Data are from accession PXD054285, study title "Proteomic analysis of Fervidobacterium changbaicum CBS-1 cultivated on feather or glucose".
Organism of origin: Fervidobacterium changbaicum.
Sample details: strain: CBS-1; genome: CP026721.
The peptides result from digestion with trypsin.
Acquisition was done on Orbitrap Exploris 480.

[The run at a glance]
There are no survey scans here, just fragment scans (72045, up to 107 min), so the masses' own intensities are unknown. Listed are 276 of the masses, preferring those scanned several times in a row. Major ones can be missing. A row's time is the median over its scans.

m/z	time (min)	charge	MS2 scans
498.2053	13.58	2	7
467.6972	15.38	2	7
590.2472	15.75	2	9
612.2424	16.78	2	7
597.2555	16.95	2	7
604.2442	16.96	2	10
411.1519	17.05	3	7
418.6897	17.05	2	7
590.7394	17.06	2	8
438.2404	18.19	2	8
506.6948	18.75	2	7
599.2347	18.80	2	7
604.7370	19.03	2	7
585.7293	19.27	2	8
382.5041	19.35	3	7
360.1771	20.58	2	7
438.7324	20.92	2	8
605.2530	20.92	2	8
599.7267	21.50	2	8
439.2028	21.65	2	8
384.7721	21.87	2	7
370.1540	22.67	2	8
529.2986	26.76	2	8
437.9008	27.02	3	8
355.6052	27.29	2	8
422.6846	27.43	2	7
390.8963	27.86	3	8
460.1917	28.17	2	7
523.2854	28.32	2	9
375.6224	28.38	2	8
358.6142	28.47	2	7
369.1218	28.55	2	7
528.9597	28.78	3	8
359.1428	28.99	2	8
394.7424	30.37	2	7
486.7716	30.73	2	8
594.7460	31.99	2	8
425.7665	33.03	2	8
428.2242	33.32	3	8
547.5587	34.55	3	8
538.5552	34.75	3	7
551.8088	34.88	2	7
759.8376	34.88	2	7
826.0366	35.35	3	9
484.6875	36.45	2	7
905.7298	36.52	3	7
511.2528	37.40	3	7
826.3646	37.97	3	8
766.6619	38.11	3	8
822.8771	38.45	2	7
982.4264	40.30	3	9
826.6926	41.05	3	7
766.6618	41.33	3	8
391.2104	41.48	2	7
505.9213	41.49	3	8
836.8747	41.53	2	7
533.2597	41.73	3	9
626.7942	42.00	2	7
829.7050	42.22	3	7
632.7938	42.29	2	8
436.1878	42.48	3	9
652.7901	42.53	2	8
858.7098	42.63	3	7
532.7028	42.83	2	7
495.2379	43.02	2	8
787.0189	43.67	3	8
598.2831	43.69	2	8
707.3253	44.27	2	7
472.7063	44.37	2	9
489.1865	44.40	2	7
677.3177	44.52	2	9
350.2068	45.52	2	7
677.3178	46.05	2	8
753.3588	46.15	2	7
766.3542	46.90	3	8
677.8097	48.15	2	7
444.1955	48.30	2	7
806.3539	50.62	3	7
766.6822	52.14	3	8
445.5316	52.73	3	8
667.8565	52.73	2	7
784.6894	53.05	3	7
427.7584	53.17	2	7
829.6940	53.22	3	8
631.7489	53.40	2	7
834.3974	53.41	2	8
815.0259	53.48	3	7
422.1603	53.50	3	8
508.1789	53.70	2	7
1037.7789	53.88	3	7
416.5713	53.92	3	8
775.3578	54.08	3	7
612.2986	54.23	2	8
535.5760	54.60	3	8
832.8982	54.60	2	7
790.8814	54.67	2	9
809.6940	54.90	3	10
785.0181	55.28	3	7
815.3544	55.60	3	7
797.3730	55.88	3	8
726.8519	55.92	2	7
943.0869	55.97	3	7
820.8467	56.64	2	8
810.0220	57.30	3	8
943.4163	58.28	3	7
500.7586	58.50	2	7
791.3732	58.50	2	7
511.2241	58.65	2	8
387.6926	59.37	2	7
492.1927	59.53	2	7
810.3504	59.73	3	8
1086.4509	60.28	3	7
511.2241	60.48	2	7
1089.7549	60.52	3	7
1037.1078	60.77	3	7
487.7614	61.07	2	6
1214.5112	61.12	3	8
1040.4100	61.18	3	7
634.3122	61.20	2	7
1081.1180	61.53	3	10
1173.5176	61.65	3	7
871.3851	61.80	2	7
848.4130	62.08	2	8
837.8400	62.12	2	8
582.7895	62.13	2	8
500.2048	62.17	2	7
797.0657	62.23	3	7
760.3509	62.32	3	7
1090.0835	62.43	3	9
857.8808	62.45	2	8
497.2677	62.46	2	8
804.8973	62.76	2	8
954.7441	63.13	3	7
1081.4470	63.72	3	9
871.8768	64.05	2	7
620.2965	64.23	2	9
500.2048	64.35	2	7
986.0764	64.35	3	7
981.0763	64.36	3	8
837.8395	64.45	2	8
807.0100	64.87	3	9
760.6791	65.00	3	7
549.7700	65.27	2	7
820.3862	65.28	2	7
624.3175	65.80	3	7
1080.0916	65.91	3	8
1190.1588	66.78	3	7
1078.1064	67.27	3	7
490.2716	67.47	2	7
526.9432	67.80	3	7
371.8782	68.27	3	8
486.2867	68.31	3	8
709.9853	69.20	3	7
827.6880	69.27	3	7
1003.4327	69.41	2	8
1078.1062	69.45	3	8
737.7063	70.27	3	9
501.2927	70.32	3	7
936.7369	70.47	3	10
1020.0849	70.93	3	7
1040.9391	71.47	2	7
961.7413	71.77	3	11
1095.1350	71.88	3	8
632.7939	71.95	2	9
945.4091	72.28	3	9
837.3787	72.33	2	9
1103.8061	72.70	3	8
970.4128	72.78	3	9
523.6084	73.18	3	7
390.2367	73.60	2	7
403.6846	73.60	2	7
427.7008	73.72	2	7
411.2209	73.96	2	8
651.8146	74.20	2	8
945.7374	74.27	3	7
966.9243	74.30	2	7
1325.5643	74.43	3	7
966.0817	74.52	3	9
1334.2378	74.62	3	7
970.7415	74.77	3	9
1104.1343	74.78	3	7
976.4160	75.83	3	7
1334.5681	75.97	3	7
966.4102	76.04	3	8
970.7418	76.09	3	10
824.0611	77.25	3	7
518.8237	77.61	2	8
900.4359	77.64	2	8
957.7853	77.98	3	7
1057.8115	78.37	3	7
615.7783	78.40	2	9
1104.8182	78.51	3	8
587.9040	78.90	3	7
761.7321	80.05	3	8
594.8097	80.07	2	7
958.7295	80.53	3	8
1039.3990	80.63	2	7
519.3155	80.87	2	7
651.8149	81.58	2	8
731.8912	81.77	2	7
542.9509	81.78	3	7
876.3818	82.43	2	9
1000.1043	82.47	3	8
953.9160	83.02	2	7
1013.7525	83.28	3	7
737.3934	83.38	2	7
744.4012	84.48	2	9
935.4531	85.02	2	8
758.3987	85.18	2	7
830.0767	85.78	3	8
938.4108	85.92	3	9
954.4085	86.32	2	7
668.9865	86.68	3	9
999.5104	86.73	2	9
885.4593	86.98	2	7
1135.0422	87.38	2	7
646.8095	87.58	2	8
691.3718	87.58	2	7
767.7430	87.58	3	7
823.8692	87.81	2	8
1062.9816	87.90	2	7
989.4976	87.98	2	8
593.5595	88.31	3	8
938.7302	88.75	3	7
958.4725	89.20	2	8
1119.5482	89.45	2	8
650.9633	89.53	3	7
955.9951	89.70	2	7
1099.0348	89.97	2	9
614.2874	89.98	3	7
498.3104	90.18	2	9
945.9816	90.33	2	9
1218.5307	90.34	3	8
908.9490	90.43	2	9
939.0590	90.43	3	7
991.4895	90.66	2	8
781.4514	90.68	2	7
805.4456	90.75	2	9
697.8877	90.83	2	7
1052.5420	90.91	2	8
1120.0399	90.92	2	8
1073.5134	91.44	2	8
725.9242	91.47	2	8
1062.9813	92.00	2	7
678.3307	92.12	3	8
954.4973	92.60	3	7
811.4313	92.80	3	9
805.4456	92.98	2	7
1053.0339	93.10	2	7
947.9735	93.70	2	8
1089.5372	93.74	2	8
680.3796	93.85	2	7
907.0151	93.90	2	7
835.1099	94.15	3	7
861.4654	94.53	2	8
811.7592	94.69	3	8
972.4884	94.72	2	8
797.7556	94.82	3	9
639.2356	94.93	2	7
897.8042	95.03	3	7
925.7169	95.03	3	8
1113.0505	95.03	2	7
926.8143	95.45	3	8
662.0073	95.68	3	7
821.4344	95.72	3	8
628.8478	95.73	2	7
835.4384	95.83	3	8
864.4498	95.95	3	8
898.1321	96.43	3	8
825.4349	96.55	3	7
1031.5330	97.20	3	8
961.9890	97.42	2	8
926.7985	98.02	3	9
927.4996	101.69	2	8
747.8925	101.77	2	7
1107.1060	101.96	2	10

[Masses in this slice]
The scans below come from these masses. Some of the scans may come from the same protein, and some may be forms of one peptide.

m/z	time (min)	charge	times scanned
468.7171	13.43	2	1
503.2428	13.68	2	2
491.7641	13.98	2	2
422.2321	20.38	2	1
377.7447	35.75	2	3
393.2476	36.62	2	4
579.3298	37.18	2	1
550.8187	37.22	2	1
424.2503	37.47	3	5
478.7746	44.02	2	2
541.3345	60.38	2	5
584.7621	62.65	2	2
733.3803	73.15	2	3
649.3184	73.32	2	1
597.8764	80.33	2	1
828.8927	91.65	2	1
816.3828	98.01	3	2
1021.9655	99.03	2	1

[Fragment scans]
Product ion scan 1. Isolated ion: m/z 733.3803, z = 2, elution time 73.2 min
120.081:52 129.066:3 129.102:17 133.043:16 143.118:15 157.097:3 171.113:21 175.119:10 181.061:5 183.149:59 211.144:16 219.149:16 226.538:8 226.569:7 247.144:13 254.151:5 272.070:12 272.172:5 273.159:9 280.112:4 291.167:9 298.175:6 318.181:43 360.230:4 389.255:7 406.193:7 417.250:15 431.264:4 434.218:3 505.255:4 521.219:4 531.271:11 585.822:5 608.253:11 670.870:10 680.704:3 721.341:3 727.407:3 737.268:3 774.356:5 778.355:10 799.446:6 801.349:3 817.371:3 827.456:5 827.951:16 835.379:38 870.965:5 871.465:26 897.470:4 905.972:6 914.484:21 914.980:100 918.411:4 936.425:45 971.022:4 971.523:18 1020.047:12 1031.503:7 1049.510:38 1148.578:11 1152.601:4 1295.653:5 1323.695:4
Fragment assignments: [(291.167, "y3"), (406.193, "y4"), (521.219, "y5"), (608.253, "y6"), (721.341, "y7"), (778.355, "y8"), (835.379, "y9"), (936.425, "y10"), (1049.510, "y11"), (1148.578, "y12"), (1295.653, "y13"), (171.113, "b2"), (318.181, "b3"), (417.250, "b4"), (129.102, "y1-H2O"), (273.159, "y3-H2O"), (817.371, "y9-H2O"), (918.411, "y10-H2O"), (1031.503, "y11-H2O"), (727.407, "b8-H2O"), (143.118, "a2"), (389.255, "a4"), (219.149, "internal VF-CO"), (247.144, "internal VF"), (360.230, "internal FVL"), (120.081, "immonium F")]
First choice: AVFVLTGGLSDDGSK
Confidence: secure

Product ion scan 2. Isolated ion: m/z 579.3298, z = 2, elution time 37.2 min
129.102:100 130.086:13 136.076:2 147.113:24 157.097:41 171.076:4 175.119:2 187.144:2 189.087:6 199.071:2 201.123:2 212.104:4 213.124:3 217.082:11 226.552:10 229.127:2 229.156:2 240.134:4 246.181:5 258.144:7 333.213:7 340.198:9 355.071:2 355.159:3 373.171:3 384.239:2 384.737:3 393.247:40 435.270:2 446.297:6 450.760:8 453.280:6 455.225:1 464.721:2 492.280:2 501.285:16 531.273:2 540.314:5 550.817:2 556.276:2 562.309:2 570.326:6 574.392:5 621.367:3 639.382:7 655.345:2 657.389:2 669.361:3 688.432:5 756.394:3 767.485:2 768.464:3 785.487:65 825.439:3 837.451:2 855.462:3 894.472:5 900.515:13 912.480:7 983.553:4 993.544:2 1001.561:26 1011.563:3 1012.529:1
Fragment assignments: [(147.113, "y1"), (246.181, "y2"), (333.213, "y3"), (446.297, "y4"), (574.392, "y5"), (688.432, "y6"), (785.487, "y7"), (393.247, "y7²⁺"), (900.515, "y8"), (450.760, "y8²⁺"), (1001.561, "y9"), (501.285, "y9²⁺"), (550.817, "y10²⁺"), (157.097, "b2"), (258.144, "b3"), (373.171, "b4"), (825.439, "b8"), (912.480, "b9"), (130.086, "y1-NH3"), (229.156, "y2-NH3"), (768.464, "y7-NH3"), (384.239, "y7-H2O²⁺"), (384.737, "y7-NH3²⁺"), (983.553, "y9-H2O"), (492.280, "y9-H2O²⁺"), (240.134, "b3-H2O"), (355.159, "b4-H2O"), (894.472, "b9-H2O"), (993.544, "b10-H2O"), (129.102, "a2"), (570.326, "parent-H2O²⁺"), (189.087, "internal TD-CO"), (199.071, "internal TD-H2O"), (201.123, "internal VT"), (212.104, "internal PN"), (217.082, "internal TD"), (340.198, "internal PNK"), (453.280, "internal PNKL"), (455.225, "internal DPNK"), (540.314, "internal PNKLS"), (639.382, "internal PNKLSV")]
First choice: GVTDPNKLSVK
Confidence: secure

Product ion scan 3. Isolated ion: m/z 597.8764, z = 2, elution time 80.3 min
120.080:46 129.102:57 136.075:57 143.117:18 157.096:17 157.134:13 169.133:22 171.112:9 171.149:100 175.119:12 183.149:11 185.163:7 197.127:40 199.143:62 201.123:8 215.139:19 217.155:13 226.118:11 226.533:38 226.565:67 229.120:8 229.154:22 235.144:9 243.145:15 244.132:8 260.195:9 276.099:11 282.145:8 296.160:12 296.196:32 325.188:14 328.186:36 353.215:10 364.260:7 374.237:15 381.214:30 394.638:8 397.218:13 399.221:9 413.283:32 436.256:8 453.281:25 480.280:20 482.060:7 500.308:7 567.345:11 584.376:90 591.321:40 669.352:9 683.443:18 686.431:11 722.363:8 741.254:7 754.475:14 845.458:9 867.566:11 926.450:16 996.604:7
Fragment assignments: [(260.195, "y2"), (374.237, "y3"), (584.376, "y5"), (683.443, "y6"), (754.475, "y7"), (867.566, "y8"), (996.604, "y9"), (199.143, "b2"), (328.186, "b3"), (567.345, "y5-NH3"), (171.149, "a2"), (325.188, "internal PLN"), (453.281, "internal PLNK")]
First choice: VVEIAVPLNKL
Confidence: secure

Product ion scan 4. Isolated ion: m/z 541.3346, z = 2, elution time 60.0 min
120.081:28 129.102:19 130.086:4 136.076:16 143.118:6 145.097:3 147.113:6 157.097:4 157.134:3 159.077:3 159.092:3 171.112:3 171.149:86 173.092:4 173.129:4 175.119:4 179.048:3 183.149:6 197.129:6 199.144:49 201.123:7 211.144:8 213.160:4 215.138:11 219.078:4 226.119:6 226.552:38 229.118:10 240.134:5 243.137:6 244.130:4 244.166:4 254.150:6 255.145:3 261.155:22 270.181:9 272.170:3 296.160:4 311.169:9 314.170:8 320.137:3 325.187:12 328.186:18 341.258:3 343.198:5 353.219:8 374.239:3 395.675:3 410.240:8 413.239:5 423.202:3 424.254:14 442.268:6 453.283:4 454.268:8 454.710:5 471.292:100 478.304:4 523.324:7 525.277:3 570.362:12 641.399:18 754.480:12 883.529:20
Against scan 3, the neutral mass is about 113.08 Da lighter. Recurring here: that scan's b2 and b3. Shifted by that mass: scan 3's y2 to 147.113 (y1 here), y3 to 261.155 (y2 here), y5 to 471.292 (y4 here), y6 to 570.362 (y5 here), y7 to 641.399 (y6 here).
Fragment assignments: [(147.113, "y1"), (261.155, "y2"), (374.239, "y3"), (471.292, "y4"), (570.362, "y5"), (641.399, "y6"), (754.480, "y7"), (883.529, "y8"), (442.268, "y8²⁺"), (199.144, "b2"), (328.186, "b3"), (129.102, "y1-H2O"), (130.086, "y1-NH3"), (244.130, "y2-NH3"), (453.283, "y4-H2O"), (454.268, "y4-NH3"), (171.149, "a2"), (143.118, "internal AV-CO"), (171.112, "internal AV"), (183.149, "internal PL-CO"), (197.129, "internal VP"), (201.123, "internal VE-CO"), (211.144, "internal PL"), (229.118, "internal VE"), (296.160, "internal EIA-H2O"), (314.170, "internal EIA"), (325.187, "internal PLN"), (413.239, "internal VEIA"), (424.254, "internal VPLN")]
First choice: VVEIAVPLNK
Confidence: secure

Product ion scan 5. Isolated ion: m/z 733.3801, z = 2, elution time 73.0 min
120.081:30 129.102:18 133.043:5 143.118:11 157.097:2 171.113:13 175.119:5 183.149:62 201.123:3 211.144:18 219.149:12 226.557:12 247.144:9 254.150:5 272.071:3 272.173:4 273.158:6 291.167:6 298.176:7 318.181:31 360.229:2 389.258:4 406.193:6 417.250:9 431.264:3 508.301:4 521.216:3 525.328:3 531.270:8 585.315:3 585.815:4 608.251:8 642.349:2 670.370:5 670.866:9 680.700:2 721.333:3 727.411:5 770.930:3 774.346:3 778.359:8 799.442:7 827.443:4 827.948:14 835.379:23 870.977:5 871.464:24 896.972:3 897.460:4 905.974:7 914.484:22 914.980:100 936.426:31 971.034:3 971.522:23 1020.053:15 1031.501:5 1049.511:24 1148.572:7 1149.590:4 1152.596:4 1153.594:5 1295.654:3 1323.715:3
The same precursor as scan 1 and at about the same time. Shared peaks include scan 1's y6, y7, y8, y9, y10, y11, y12 and y13.
Fragment assignments: [(291.167, "y3"), (406.193, "y4"), (521.216, "y5"), (608.251, "y6"), (721.333, "y7"), (778.359, "y8"), (835.379, "y9"), (936.426, "y10"), (1049.511, "y11"), (1148.572, "y12"), (1295.654, "y13"), (171.113, "b2"), (318.181, "b3"), (417.250, "b4"), (129.102, "y1-H2O"), (273.158, "y3-H2O"), (1031.501, "y11-H2O"), (727.411, "b8-H2O"), (143.118, "a2"), (360.229, "internal FVL"), (120.081, "immonium F")]
First choice: AVFVLTGGLSDDGSK
Confidence: secure

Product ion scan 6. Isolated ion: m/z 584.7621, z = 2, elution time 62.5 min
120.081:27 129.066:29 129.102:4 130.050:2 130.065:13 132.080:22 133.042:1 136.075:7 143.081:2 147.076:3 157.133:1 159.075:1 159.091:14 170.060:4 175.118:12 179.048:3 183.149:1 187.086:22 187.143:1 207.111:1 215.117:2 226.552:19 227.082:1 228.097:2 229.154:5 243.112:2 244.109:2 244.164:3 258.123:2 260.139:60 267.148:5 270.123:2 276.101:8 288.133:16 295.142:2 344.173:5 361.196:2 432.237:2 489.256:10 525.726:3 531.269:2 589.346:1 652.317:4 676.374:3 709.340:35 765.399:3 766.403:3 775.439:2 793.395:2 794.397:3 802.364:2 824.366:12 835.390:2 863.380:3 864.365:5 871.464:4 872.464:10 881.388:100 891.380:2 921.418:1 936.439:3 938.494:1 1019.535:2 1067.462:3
Fragment assignments: [(175.118, "y1"), (361.196, "y2"), (432.237, "y3"), (489.256, "y4"), (652.317, "y5"), (709.340, "y6"), (824.366, "y7"), (881.388, "y8"), (1067.462, "y9"), (288.133, "b2"), (344.173, "y2-NH3"), (863.380, "y8-H2O"), (864.365, "y8-NH3"), (525.726, "y9-NH3²⁺"), (270.123, "b2-H2O"), (260.139, "a2"), (129.066, "internal GA"), (244.109, "internal WG"), (258.123, "internal AW"), (136.075, "immonium Y"), (159.091, "immonium W")]
First choice: TWGDGYGAWR
Confidence: secure

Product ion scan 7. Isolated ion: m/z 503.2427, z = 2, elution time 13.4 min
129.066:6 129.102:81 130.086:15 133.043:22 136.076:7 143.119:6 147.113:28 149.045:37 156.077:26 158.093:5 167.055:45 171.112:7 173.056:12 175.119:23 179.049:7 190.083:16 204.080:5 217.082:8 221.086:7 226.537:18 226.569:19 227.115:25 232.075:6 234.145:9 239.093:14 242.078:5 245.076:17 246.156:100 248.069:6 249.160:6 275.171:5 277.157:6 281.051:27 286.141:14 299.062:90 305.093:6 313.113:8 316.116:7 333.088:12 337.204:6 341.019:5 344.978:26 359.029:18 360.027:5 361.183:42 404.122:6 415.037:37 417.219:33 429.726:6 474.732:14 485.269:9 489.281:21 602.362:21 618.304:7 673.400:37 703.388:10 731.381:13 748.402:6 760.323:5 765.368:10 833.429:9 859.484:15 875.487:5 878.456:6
Fragment assignments: [(175.119, "y1"), (246.156, "y2"), (361.183, "y3"), (489.281, "y4"), (602.362, "y5"), (673.400, "y6"), (337.204, "y6²⁺"), (833.429, "y7"), (417.219, "y7²⁺"), (474.732, "y8²⁺"), (173.056, "b2"), (333.088, "b3"), (404.122, "b4"), (760.323, "b7"), (158.093, "y1-NH3"), (305.093, "a3"), (133.043, "immonium C(cam)")]
First choice: GDC(+57.02)ALKDAR
Confidence: secure

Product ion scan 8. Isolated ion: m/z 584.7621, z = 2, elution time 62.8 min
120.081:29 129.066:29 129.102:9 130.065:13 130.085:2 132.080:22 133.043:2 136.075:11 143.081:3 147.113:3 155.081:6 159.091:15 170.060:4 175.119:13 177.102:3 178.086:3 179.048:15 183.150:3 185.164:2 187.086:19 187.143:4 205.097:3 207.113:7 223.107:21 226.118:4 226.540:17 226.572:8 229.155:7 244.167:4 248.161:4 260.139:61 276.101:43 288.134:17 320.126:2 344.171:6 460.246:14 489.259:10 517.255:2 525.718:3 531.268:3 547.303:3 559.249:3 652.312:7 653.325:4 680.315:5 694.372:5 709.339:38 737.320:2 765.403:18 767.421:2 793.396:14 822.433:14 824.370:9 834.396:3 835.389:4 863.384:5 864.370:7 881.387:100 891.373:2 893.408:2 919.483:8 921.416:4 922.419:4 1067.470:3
The same precursor as scan 6 and at about the same time. The peaks in common include scan 6's b2, y1, y4, y5, y6, y7, y8 and y9.
Fragment assignments: [(175.119, "y1"), (489.259, "y4"), (652.312, "y5"), (709.339, "y6"), (824.370, "y7"), (881.387, "y8"), (1067.470, "y9"), (288.134, "b2"), (344.171, "y2-NH3"), (863.384, "y8-H2O"), (864.370, "y8-NH3"), (525.718, "y9-NH3²⁺"), (260.139, "a2"), (129.066, "internal GA"), (136.075, "immonium Y"), (159.091, "immonium W")]
First choice: TWGDGYGAWR
Confidence: secure

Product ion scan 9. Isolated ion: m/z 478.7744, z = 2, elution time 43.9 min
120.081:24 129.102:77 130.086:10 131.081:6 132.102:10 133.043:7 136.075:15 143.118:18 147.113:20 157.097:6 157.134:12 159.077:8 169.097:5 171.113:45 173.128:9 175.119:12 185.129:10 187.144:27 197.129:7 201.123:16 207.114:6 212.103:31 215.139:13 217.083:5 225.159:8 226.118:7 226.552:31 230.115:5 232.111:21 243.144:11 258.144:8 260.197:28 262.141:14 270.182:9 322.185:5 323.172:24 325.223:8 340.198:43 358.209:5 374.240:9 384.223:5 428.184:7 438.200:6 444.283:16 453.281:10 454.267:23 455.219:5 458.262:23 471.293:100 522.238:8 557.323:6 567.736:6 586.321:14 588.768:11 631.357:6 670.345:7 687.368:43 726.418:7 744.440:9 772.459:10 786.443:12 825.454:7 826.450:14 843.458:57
Fragment assignments: [(132.102, "y1"), (260.197, "y2"), (374.240, "y3"), (471.293, "y4"), (586.321, "y5"), (687.368, "y6"), (786.443, "y7"), (843.458, "y8"), (171.113, "b2"), (270.182, "b3"), (825.454, "b8"), (453.281, "y4-H2O"), (454.267, "y4-NH3"), (670.345, "y6-NH3"), (143.118, "a2"), (258.144, "internal GVT"), (340.198, "internal PNK")]
First choice: LGVTDPNKL
Confidence: secure

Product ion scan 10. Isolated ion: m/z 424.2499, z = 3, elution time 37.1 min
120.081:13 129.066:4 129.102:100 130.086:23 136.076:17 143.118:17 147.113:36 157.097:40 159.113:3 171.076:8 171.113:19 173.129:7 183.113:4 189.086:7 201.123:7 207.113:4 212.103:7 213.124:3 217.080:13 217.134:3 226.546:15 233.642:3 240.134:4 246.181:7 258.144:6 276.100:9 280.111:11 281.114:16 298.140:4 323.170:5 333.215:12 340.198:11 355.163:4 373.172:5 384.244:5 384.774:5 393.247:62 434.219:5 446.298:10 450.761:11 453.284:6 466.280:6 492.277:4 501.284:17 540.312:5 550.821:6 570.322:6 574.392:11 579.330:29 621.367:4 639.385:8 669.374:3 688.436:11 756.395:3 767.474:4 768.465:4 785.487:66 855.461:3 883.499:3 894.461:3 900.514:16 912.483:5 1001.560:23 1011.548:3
Against scan 2, this peptide measures about 113.08 Da heavier. Recurring here: that scan's y6, y7, y7²⁺, y8, y8²⁺, y9, y9²⁺ and y10²⁺.
Fragment assignments: [(147.113, "y1"), (246.181, "y2"), (333.215, "y3"), (446.298, "y4"), (574.392, "y5"), (688.436, "y6"), (785.487, "y7"), (393.247, "y7²⁺"), (900.514, "y8"), (450.761, "y8²⁺"), (1001.560, "y9"), (501.284, "y9²⁺"), (550.821, "y10²⁺"), (579.330, "y11²⁺"), (171.113, "b2"), (129.102, "y1-H2O"), (130.086, "y1-NH3"), (767.474, "y7-H2O"), (768.465, "y7-NH3"), (384.244, "y7-H2O²⁺"), (492.277, "y9-H2O²⁺"), (570.322, "y11-H2O²⁺"), (143.118, "a2"), (157.097, "internal GV"), (173.129, "internal VT-CO"), (183.113, "internal VT-H2O"), (189.086, "internal TD-CO"), (201.123, "internal VT"), (212.103, "internal PN"), (217.080, "internal TD"), (240.134, "internal GVT-H2O"), (258.144, "internal GVT"), (340.198, "internal PNK"), (373.172, "internal GVTD"), (453.284, "internal PNKL"), (540.312, "internal PNKLS"), (639.385, "internal PNKLSV")]
First choice: LGVTDPNKLSVK
Confidence: secure

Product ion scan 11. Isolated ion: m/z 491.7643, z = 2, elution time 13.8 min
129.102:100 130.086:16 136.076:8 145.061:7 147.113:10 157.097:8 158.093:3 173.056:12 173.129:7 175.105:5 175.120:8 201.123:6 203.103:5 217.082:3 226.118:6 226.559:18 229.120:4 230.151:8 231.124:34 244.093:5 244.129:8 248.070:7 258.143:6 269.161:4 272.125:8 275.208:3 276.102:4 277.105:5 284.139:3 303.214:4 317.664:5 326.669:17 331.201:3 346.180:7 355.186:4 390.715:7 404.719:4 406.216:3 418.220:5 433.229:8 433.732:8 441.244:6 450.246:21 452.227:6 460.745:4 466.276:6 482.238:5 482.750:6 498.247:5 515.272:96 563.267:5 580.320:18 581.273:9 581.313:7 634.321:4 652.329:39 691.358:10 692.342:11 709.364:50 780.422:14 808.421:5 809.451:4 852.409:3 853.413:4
Fragment assignments: [(175.120, "y1"), (418.220, "y3"), (515.272, "y4"), (258.143, "y4²⁺"), (652.329, "y5"), (326.669, "y5²⁺"), (780.422, "y6"), (390.715, "y6²⁺"), (441.244, "y7²⁺"), (203.103, "b2"), (331.201, "b3"), (808.421, "b7"), (158.093, "y1-NH3"), (498.247, "y4-NH3"), (450.246, "b4-H2O"), (226.118, "b4-NH3²⁺"), (175.105, "a2"), (482.750, "parent-H2O²⁺")]
First choice: TTKHPWGR
Confidence: secure

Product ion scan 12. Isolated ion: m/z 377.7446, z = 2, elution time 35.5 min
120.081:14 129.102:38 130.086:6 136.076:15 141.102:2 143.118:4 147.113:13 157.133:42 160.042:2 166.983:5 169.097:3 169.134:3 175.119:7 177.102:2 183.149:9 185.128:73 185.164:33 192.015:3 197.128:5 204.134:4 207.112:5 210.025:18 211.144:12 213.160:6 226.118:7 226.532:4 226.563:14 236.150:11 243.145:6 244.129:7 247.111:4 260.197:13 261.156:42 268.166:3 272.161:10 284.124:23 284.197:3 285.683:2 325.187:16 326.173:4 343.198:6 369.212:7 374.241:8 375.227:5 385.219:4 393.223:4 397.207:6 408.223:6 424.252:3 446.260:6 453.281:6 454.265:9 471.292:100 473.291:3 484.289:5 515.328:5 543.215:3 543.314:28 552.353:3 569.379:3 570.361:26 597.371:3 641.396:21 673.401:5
Compared with scan 4, this peptide measures about 327.18 Da lighter. The peaks in common include that scan's y1, y2, y3, y4, y5 and y6.
Fragment assignments: [(147.113, "y1"), (261.156, "y2"), (374.241, "y3"), (471.292, "y4"), (236.150, "y4²⁺"), (570.361, "y5"), (285.683, "y5²⁺"), (641.396, "y6"), (185.128, "b2"), (284.197, "b3"), (129.102, "y1-H2O"), (130.086, "y1-NH3"), (243.145, "y2-H2O"), (244.129, "y2-NH3"), (453.281, "y4-H2O"), (454.265, "y4-NH3"), (157.133, "a2"), (169.134, "internal VP-CO"), (183.149, "internal PL-CO"), (197.128, "internal VP"), (211.144, "internal PL"), (268.166, "internal AVP"), (325.187, "internal PLN")]
First choice: IAVPLNK
Confidence: secure

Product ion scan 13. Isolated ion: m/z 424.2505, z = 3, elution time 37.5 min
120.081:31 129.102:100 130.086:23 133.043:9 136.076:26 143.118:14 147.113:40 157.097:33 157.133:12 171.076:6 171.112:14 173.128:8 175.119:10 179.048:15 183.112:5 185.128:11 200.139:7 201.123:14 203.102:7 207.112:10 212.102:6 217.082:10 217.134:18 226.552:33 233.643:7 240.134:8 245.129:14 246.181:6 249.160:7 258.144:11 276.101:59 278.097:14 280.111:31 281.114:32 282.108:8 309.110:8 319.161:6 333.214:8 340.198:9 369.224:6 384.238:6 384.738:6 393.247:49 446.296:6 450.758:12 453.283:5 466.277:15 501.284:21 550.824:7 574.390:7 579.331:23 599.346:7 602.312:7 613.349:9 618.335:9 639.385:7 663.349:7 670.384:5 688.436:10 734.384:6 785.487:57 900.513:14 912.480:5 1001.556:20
Same precursor as scan 10 and at about the same time. Recurring here: scan 10's y7, y7²⁺, y8, y8²⁺, y9, y9²⁺, y10²⁺ and y11²⁺.
Fragment assignments: [(147.113, "y1"), (246.181, "y2"), (333.214, "y3"), (446.296, "y4"), (574.390, "y5"), (688.436, "y6"), (785.487, "y7"), (393.247, "y7²⁺"), (900.513, "y8"), (450.758, "y8²⁺"), (1001.556, "y9"), (501.284, "y9²⁺"), (550.824, "y10²⁺"), (579.331, "y11²⁺"), (171.112, "b2"), (129.102, "y1-H2O"), (130.086, "y1-NH3"), (384.238, "y7-H2O²⁺"), (384.738, "y7-NH3²⁺"), (143.118, "a2"), (240.134, "internal GVT-H2O"), (258.144, "internal GVT"), (340.198, "internal PNK"), (453.283, "internal PNKL"), (639.385, "internal PNKLSV")]
First choice: LGVTDPNKLSVK
Confidence: secure

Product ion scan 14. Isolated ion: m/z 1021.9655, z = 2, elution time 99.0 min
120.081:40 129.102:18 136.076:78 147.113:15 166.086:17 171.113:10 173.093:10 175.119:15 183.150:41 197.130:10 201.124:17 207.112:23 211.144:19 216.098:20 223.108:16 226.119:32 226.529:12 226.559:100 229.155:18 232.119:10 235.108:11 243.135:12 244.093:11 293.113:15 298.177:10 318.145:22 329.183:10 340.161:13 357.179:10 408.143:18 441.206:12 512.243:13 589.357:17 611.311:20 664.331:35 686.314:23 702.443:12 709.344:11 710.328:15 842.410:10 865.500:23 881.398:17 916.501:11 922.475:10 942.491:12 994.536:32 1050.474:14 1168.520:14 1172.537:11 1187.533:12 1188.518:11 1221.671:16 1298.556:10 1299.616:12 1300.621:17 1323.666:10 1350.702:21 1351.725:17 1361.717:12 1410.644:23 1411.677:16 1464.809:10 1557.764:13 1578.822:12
Compared with scan 6, the neutral mass is about 874.41 Da heavier. The peaks in common include that scan's y1, y6 and y8.
Fragment assignments: [(175.119, "y1"), (709.344, "y6"), (881.398, "y8"), (1168.520, "y10"), (1410.644, "y12"), (120.081, "immonium F"), (136.076, "immonium Y")]
First choice: GDVDFVLETWGDGYGAWR
Confidence: uncertain
Likely also present: ATYEDLENLEYLSEIIK/2 at m/z 1022.01, with y1 147.113, b2 173.093, y5 589.357, y6 702.443, y7 865.500, y10 1221.671, y13 1578.822

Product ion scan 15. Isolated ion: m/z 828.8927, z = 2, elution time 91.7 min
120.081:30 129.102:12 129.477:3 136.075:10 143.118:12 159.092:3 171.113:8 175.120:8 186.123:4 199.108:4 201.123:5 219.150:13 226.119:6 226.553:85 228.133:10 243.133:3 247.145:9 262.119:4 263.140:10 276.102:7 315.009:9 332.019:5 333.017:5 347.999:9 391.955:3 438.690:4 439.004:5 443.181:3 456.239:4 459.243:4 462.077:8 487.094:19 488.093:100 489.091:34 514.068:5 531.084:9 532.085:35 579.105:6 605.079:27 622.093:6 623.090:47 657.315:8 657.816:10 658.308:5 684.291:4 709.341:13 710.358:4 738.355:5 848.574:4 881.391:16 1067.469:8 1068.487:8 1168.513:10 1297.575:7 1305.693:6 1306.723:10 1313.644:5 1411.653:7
Against scan 6, this peptide measures about 488.26 Da heavier. Recurring here: that scan's y1, y6, y8 and y9.
Fragment assignments: [(175.120, "y1"), (709.341, "y6"), (881.391, "y8"), (1067.469, "y9"), (1297.575, "y11"), (247.145, "b2"), (219.150, "a2"), (120.081, "immonium F"), (136.075, "immonium Y"), (159.092, "immonium W")]
First choice: FVLETWGDGYGAWR
Confidence: probable

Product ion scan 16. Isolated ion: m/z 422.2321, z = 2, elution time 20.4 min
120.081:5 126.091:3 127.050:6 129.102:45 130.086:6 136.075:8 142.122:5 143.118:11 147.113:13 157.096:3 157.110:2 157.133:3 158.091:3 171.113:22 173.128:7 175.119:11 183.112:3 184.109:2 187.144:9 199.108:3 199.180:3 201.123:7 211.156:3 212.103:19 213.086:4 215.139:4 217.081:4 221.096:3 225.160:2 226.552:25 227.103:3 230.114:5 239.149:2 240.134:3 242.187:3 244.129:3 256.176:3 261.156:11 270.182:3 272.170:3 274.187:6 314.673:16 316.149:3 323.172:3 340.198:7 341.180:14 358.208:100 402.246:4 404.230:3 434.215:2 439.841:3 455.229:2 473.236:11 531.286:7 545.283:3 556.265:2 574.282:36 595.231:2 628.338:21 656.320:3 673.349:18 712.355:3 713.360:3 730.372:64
Against scan 9, the neutral mass is about 113.08 Da lighter. Recurring here: scan 9's b2 and b3. Shifted by that mass: that scan's y2 to 147.113 (y1 here), y3 to 261.156 (y2 here), y4 to 358.208 (y3 here), y5 to 473.236 (y4 here), y6 to 574.282 (y5 here).
Fragment assignments: [(147.113, "y1"), (261.156, "y2"), (358.208, "y3"), (473.236, "y4"), (574.282, "y5"), (673.349, "y6"), (730.372, "y7"), (171.113, "b2"), (270.182, "b3"), (129.102, "y1-H2O"), (130.086, "y1-NH3"), (244.129, "y2-NH3"), (340.198, "y3-H2O"), (341.180, "y3-NH3"), (455.229, "y4-H2O"), (656.320, "y6-NH3"), (712.355, "y7-H2O"), (143.118, "a2"), (242.187, "a3"), (157.096, "internal GV"), (173.128, "internal VT-CO"), (183.112, "internal VT-H2O"), (184.109, "internal PN-CO"), (201.123, "internal VT"), (212.103, "internal PN"), (213.086, "internal DP"), (217.081, "internal TD"), (316.149, "internal VTD")]
First choice: LGVTDPNK
Confidence: secure

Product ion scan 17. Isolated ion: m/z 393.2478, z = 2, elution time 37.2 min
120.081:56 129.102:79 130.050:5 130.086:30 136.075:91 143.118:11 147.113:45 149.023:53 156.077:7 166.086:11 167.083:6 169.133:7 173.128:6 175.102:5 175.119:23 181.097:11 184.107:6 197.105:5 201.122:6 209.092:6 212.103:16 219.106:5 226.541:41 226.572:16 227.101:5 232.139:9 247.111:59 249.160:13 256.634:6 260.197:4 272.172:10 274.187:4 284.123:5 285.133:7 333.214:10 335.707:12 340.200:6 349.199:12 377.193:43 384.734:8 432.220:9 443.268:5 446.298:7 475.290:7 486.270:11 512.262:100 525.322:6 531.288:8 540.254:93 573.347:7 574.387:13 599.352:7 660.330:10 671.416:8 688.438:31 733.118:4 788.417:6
Relative to scan 2, the neutral mass is about 372.16 Da lighter. The peaks in common include scan 2's y1, y3, y4, y5 and y6.
Fragment assignments: [(147.113, "y1"), (333.214, "y3"), (446.298, "y4"), (574.387, "y5"), (688.438, "y6"), (212.103, "b2"), (340.200, "b3"), (129.102, "y1-H2O"), (130.086, "y1-NH3"), (671.416, "y6-NH3"), (184.107, "a2"), (384.734, "parent-NH3²⁺")]
First choice: PNKLSVK
Confidence: secure

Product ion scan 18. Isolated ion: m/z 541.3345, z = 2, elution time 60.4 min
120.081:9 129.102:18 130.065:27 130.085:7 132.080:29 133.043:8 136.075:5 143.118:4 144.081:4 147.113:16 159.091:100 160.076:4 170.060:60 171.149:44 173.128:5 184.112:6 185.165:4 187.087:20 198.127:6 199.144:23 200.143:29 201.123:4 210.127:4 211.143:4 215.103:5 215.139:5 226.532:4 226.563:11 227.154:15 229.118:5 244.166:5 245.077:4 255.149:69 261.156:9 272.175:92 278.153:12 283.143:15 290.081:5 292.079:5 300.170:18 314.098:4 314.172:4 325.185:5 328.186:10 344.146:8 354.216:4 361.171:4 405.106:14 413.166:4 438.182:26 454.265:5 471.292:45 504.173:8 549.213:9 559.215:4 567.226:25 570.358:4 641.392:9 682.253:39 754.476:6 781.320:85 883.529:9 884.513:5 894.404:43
Same precursor as scan 4 and at about the same time. Shared peaks include scan 4's b3, y1, y2, y4, y5, y6, y7 and y8.
Fragment assignments: [(147.113, "y1"), (261.156, "y2"), (471.292, "y4"), (570.358, "y5"), (641.392, "y6"), (754.476, "y7"), (883.529, "y8"), (199.144, "b2"), (328.186, "b3"), (129.102, "y1-H2O"), (130.085, "y1-NH3"), (454.265, "y4-NH3"), (171.149, "a2")]
First choice: VVEIAVPLNK
Confidence: secure
Likely also present: WLVDEC(+57.02)MK/2 at m/z 540.75, with y2 278.153, b2 300.170, y3 438.182, y4 567.226, y5 682.253, y6 781.320, y7 894.404

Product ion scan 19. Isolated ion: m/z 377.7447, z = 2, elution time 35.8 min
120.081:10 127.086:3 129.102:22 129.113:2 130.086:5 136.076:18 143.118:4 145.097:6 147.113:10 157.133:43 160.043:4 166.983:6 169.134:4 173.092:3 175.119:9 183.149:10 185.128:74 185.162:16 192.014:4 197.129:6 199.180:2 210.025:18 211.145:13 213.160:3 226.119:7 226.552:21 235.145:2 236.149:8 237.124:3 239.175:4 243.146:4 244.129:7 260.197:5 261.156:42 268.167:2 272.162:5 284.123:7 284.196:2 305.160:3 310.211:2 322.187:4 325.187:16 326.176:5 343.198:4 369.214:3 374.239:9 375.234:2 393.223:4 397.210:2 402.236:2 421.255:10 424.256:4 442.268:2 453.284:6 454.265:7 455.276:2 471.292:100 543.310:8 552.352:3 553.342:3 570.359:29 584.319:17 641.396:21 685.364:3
The same precursor as scan 12 and at about the same time. The peaks in common include scan 12's b3, y1, y2, y3, y4, y4²⁺, y5 and y6.
Fragment assignments: [(147.113, "y1"), (261.156, "y2"), (374.239, "y3"), (471.292, "y4"), (236.149, "y4²⁺"), (570.359, "y5"), (641.396, "y6"), (185.128, "b2"), (284.196, "b3"), (129.102, "y1-H2O"), (130.086, "y1-NH3"), (243.146, "y2-H2O"), (244.129, "y2-NH3"), (453.284, "y4-H2O"), (454.265, "y4-NH3"), (157.133, "a2"), (169.134, "internal VP-CO"), (183.149, "internal PL-CO"), (197.129, "internal VP"), (211.145, "internal PL"), (268.167, "internal AVP"), (310.211, "internal VPL"), (325.187, "internal PLN"), (424.256, "internal VPLN")]
First choice: IAVPLNK
Confidence: secure

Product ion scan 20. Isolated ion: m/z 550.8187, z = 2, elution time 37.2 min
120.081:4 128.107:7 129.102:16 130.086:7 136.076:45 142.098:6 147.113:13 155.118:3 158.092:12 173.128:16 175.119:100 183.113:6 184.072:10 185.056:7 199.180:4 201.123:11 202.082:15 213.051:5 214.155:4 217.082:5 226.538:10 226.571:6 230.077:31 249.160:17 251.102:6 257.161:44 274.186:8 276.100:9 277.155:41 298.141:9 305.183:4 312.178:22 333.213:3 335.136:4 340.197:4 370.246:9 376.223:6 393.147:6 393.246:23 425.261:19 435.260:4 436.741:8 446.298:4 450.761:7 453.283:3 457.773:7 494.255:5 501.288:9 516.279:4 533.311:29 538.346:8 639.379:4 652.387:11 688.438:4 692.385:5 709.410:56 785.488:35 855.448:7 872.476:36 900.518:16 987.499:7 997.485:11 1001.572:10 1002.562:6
Relative to scan 2, this peptide measures about 57.02 Da lighter. Shared peaks include scan 2's y4, y6, y7, y7²⁺, y8, y8²⁺, y9 and y9²⁺. Moved by the same mass: that scan's b3 to 201.123 (b2 here), b9 to 855.448 (b8 here).
Fragment assignments: [(147.113, "y1"), (333.213, "y3"), (446.298, "y4"), (688.438, "y6"), (785.488, "y7"), (393.246, "y7²⁺"), (900.518, "y8"), (450.761, "y8²⁺"), (1001.572, "y9"), (501.288, "y9²⁺"), (201.123, "b2"), (855.448, "b8"), (129.102, "y1-H2O"), (130.086, "y1-NH3"), (183.113, "b2-H2O"), (298.141, "b3-H2O"), (173.128, "a2"), (340.197, "internal PNK"), (453.283, "internal PNKL"), (639.379, "internal PNKLSV")]
First choice: VTDPNKLSVK
Confidence: secure

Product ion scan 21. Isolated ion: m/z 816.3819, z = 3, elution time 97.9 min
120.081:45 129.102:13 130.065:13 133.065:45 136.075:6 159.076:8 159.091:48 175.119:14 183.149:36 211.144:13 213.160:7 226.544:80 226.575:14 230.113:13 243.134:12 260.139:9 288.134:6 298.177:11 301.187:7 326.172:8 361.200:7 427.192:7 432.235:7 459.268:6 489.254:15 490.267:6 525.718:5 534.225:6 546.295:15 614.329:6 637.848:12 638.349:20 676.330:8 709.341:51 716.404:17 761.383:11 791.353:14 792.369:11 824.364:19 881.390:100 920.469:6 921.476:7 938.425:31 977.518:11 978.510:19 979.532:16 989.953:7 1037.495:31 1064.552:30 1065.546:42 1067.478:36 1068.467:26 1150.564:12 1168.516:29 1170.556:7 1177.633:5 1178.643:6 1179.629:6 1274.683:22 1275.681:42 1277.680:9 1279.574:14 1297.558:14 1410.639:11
Relative to scan 15, this peptide measures about 790.35 Da heavier. Recurring here: that scan's y1, y6, y8, y9 and y11. Moved by the same mass: that scan's b2 to 1037.495 (b9 here).
Fragment assignments: [(175.119, "y1"), (361.200, "y2"), (432.235, "y3"), (489.254, "y4"), (709.341, "y6"), (824.364, "y7"), (881.390, "y8"), (1067.478, "y9"), (1168.516, "y10"), (1297.558, "y11"), (1410.639, "y12"), (676.330, "b6"), (791.353, "b7"), (938.425, "b8"), (1037.495, "b9"), (525.718, "y9-NH3²⁺"), (213.160, "internal VL"), (243.134, "internal LE"), (260.139, "internal TW-CO"), (288.134, "internal TW"), (120.081, "immonium F"), (136.075, "immonium Y"), (159.091, "immonium W")]
First choice: FEKGDVDFVLETWGDGYGAWR
Confidence: secure

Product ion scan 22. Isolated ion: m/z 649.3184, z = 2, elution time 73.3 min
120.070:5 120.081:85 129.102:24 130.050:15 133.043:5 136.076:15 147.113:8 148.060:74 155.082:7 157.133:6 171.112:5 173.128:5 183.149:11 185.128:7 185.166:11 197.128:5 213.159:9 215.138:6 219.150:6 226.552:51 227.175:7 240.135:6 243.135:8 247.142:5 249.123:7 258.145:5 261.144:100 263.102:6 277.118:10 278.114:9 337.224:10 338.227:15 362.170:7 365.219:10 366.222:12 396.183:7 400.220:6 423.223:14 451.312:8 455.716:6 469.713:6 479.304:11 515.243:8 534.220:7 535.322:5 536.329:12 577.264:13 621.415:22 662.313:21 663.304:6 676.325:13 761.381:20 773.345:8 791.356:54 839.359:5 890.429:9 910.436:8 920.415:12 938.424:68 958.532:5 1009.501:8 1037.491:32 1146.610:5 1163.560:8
Compared with scan 21, the neutral mass is about 1149.50 Da lighter. Recurring here: that scan's b6, b7, b8 and b9. Moved by the same mass: scan 21's y11 to 148.060 (y1 here), y12 to 261.144 (y2 here).
Fragment assignments: [(148.060, "y1"), (261.144, "y2"), (277.118, "b2"), (577.264, "b5"), (676.325, "b6"), (791.356, "b7"), (396.183, "b7²⁺"), (938.424, "b8"), (469.713, "b8²⁺"), (1037.491, "b9"), (130.050, "y1-H2O"), (243.135, "y2-H2O"), (773.345, "b7-H2O"), (920.415, "b8-H2O"), (249.123, "a2"), (910.436, "a8"), (1009.501, "a9"), (185.166, "internal VL-CO"), (213.159, "internal VL"), (219.150, "internal FV-CO"), (240.135, "internal EK-H2O"), (247.142, "internal FV"), (258.145, "internal EK"), (263.102, "internal DF"), (362.170, "internal VDF"), (400.220, "internal KGDV"), (120.081, "immonium F")]
First choice: FEKGDVDFVLE
Confidence: probable
Competing matches: FEKGDVDFVIE (outside chance)

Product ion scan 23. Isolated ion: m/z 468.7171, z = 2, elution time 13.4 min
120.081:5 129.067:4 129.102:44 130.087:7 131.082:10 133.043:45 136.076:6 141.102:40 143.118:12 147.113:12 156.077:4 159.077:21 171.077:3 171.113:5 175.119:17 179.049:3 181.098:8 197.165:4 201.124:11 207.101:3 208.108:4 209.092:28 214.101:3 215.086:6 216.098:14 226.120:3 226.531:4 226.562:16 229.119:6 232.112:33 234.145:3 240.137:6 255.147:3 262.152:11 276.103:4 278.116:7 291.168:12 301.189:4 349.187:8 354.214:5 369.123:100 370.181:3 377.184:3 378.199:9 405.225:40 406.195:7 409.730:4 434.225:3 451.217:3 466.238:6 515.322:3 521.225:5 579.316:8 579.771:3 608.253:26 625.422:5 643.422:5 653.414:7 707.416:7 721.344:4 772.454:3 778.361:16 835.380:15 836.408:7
Compared with scan 5, this peptide measures about 529.33 Da lighter. Shared peaks include scan 5's y3, y4, y5, y6, y7, y8 and y9.
Fragment assignments: [(147.113, "y1"), (234.145, "y2"), (291.168, "y3"), (406.195, "y4"), (521.225, "y5"), (608.253, "y6"), (721.344, "y7"), (778.361, "y8"), (835.380, "y9"), (159.077, "b2"), (216.098, "b3"), (129.102, "y1-H2O"), (130.087, "y1-NH3"), (131.082, "a2")]
First choice: TGGLSDDGSK
Confidence: secure

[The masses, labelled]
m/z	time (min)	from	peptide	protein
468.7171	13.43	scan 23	TGGLSDDGSK	Carbohydrate family 9 binding domain-like (A0ABX5QRU5)
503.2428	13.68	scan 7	GDC(+57.02)ALKDAR	-
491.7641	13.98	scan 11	TTKHPWGR	Carbohydrate family 9 binding domain-like (A0ABX5QRU5)
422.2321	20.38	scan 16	LGVTDPNK	Carbohydrate family 9 binding domain-like (A0ABX5QRU5)
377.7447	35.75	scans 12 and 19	IAVPLNK	Carbohydrate family 9 binding domain-like (A0ABX5QRU5)
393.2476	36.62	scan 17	PNKLSVK	Carbohydrate family 9 binding domain-like (A0ABX5QRU5)
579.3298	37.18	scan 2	GVTDPNKLSVK	Carbohydrate family 9 binding domain-like (A0ABX5QRU5)
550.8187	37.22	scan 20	VTDPNKLSVK	Carbohydrate family 9 binding domain-like (A0ABX5QRU5)
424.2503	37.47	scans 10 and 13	LGVTDPNKLSVK	Carbohydrate family 9 binding domain-like (A0ABX5QRU5)
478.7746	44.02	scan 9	LGVTDPNKL	Carbohydrate family 9 binding domain-like (A0ABX5QRU5)
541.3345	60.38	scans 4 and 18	VVEIAVPLNK	Carbohydrate family 9 binding domain-like (A0ABX5QRU5)
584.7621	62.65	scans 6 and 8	TWGDGYGAWR	Carbohydrate family 9 binding domain-like (A0ABX5QRU5)
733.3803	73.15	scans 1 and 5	AVFVLTGGLSDDGSK	Carbohydrate family 9 binding domain-like (A0ABX5QRU5)
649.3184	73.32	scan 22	FEKGDVDFVLE	Carbohydrate family 9 binding domain-like (A0ABX5QRU5)
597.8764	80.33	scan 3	VVEIAVPLNKL	Carbohydrate family 9 binding domain-like (A0ABX5QRU5)
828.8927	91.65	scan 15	FVLETWGDGYGAWR	Carbohydrate family 9 binding domain-like (A0ABX5QRU5)
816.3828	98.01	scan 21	FEKGDVDFVLETWGDGYGAWR	Carbohydrate family 9 binding domain-like (A0ABX5QRU5)
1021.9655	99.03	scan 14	GDVDFVLETWGDGYGAWR (uncertain)	Carbohydrate family 9 binding domain-like (A0ABX5QRU5), if the peptide is right

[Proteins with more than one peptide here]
- Scans 1, 2, 3, 4, 5, 6, 8, 9, 10, 11, 12, 13, 15, 16, 17, 18, 19, 20, 21, 22 and 23: 16 peptides of Carbohydrate family 9 binding domain-like (CBS1_04810, A0ABX5QRU5). These scans cover residues 102-109, 113-133 and 157-193 of its 228 residues. Scan 14 may belong here too.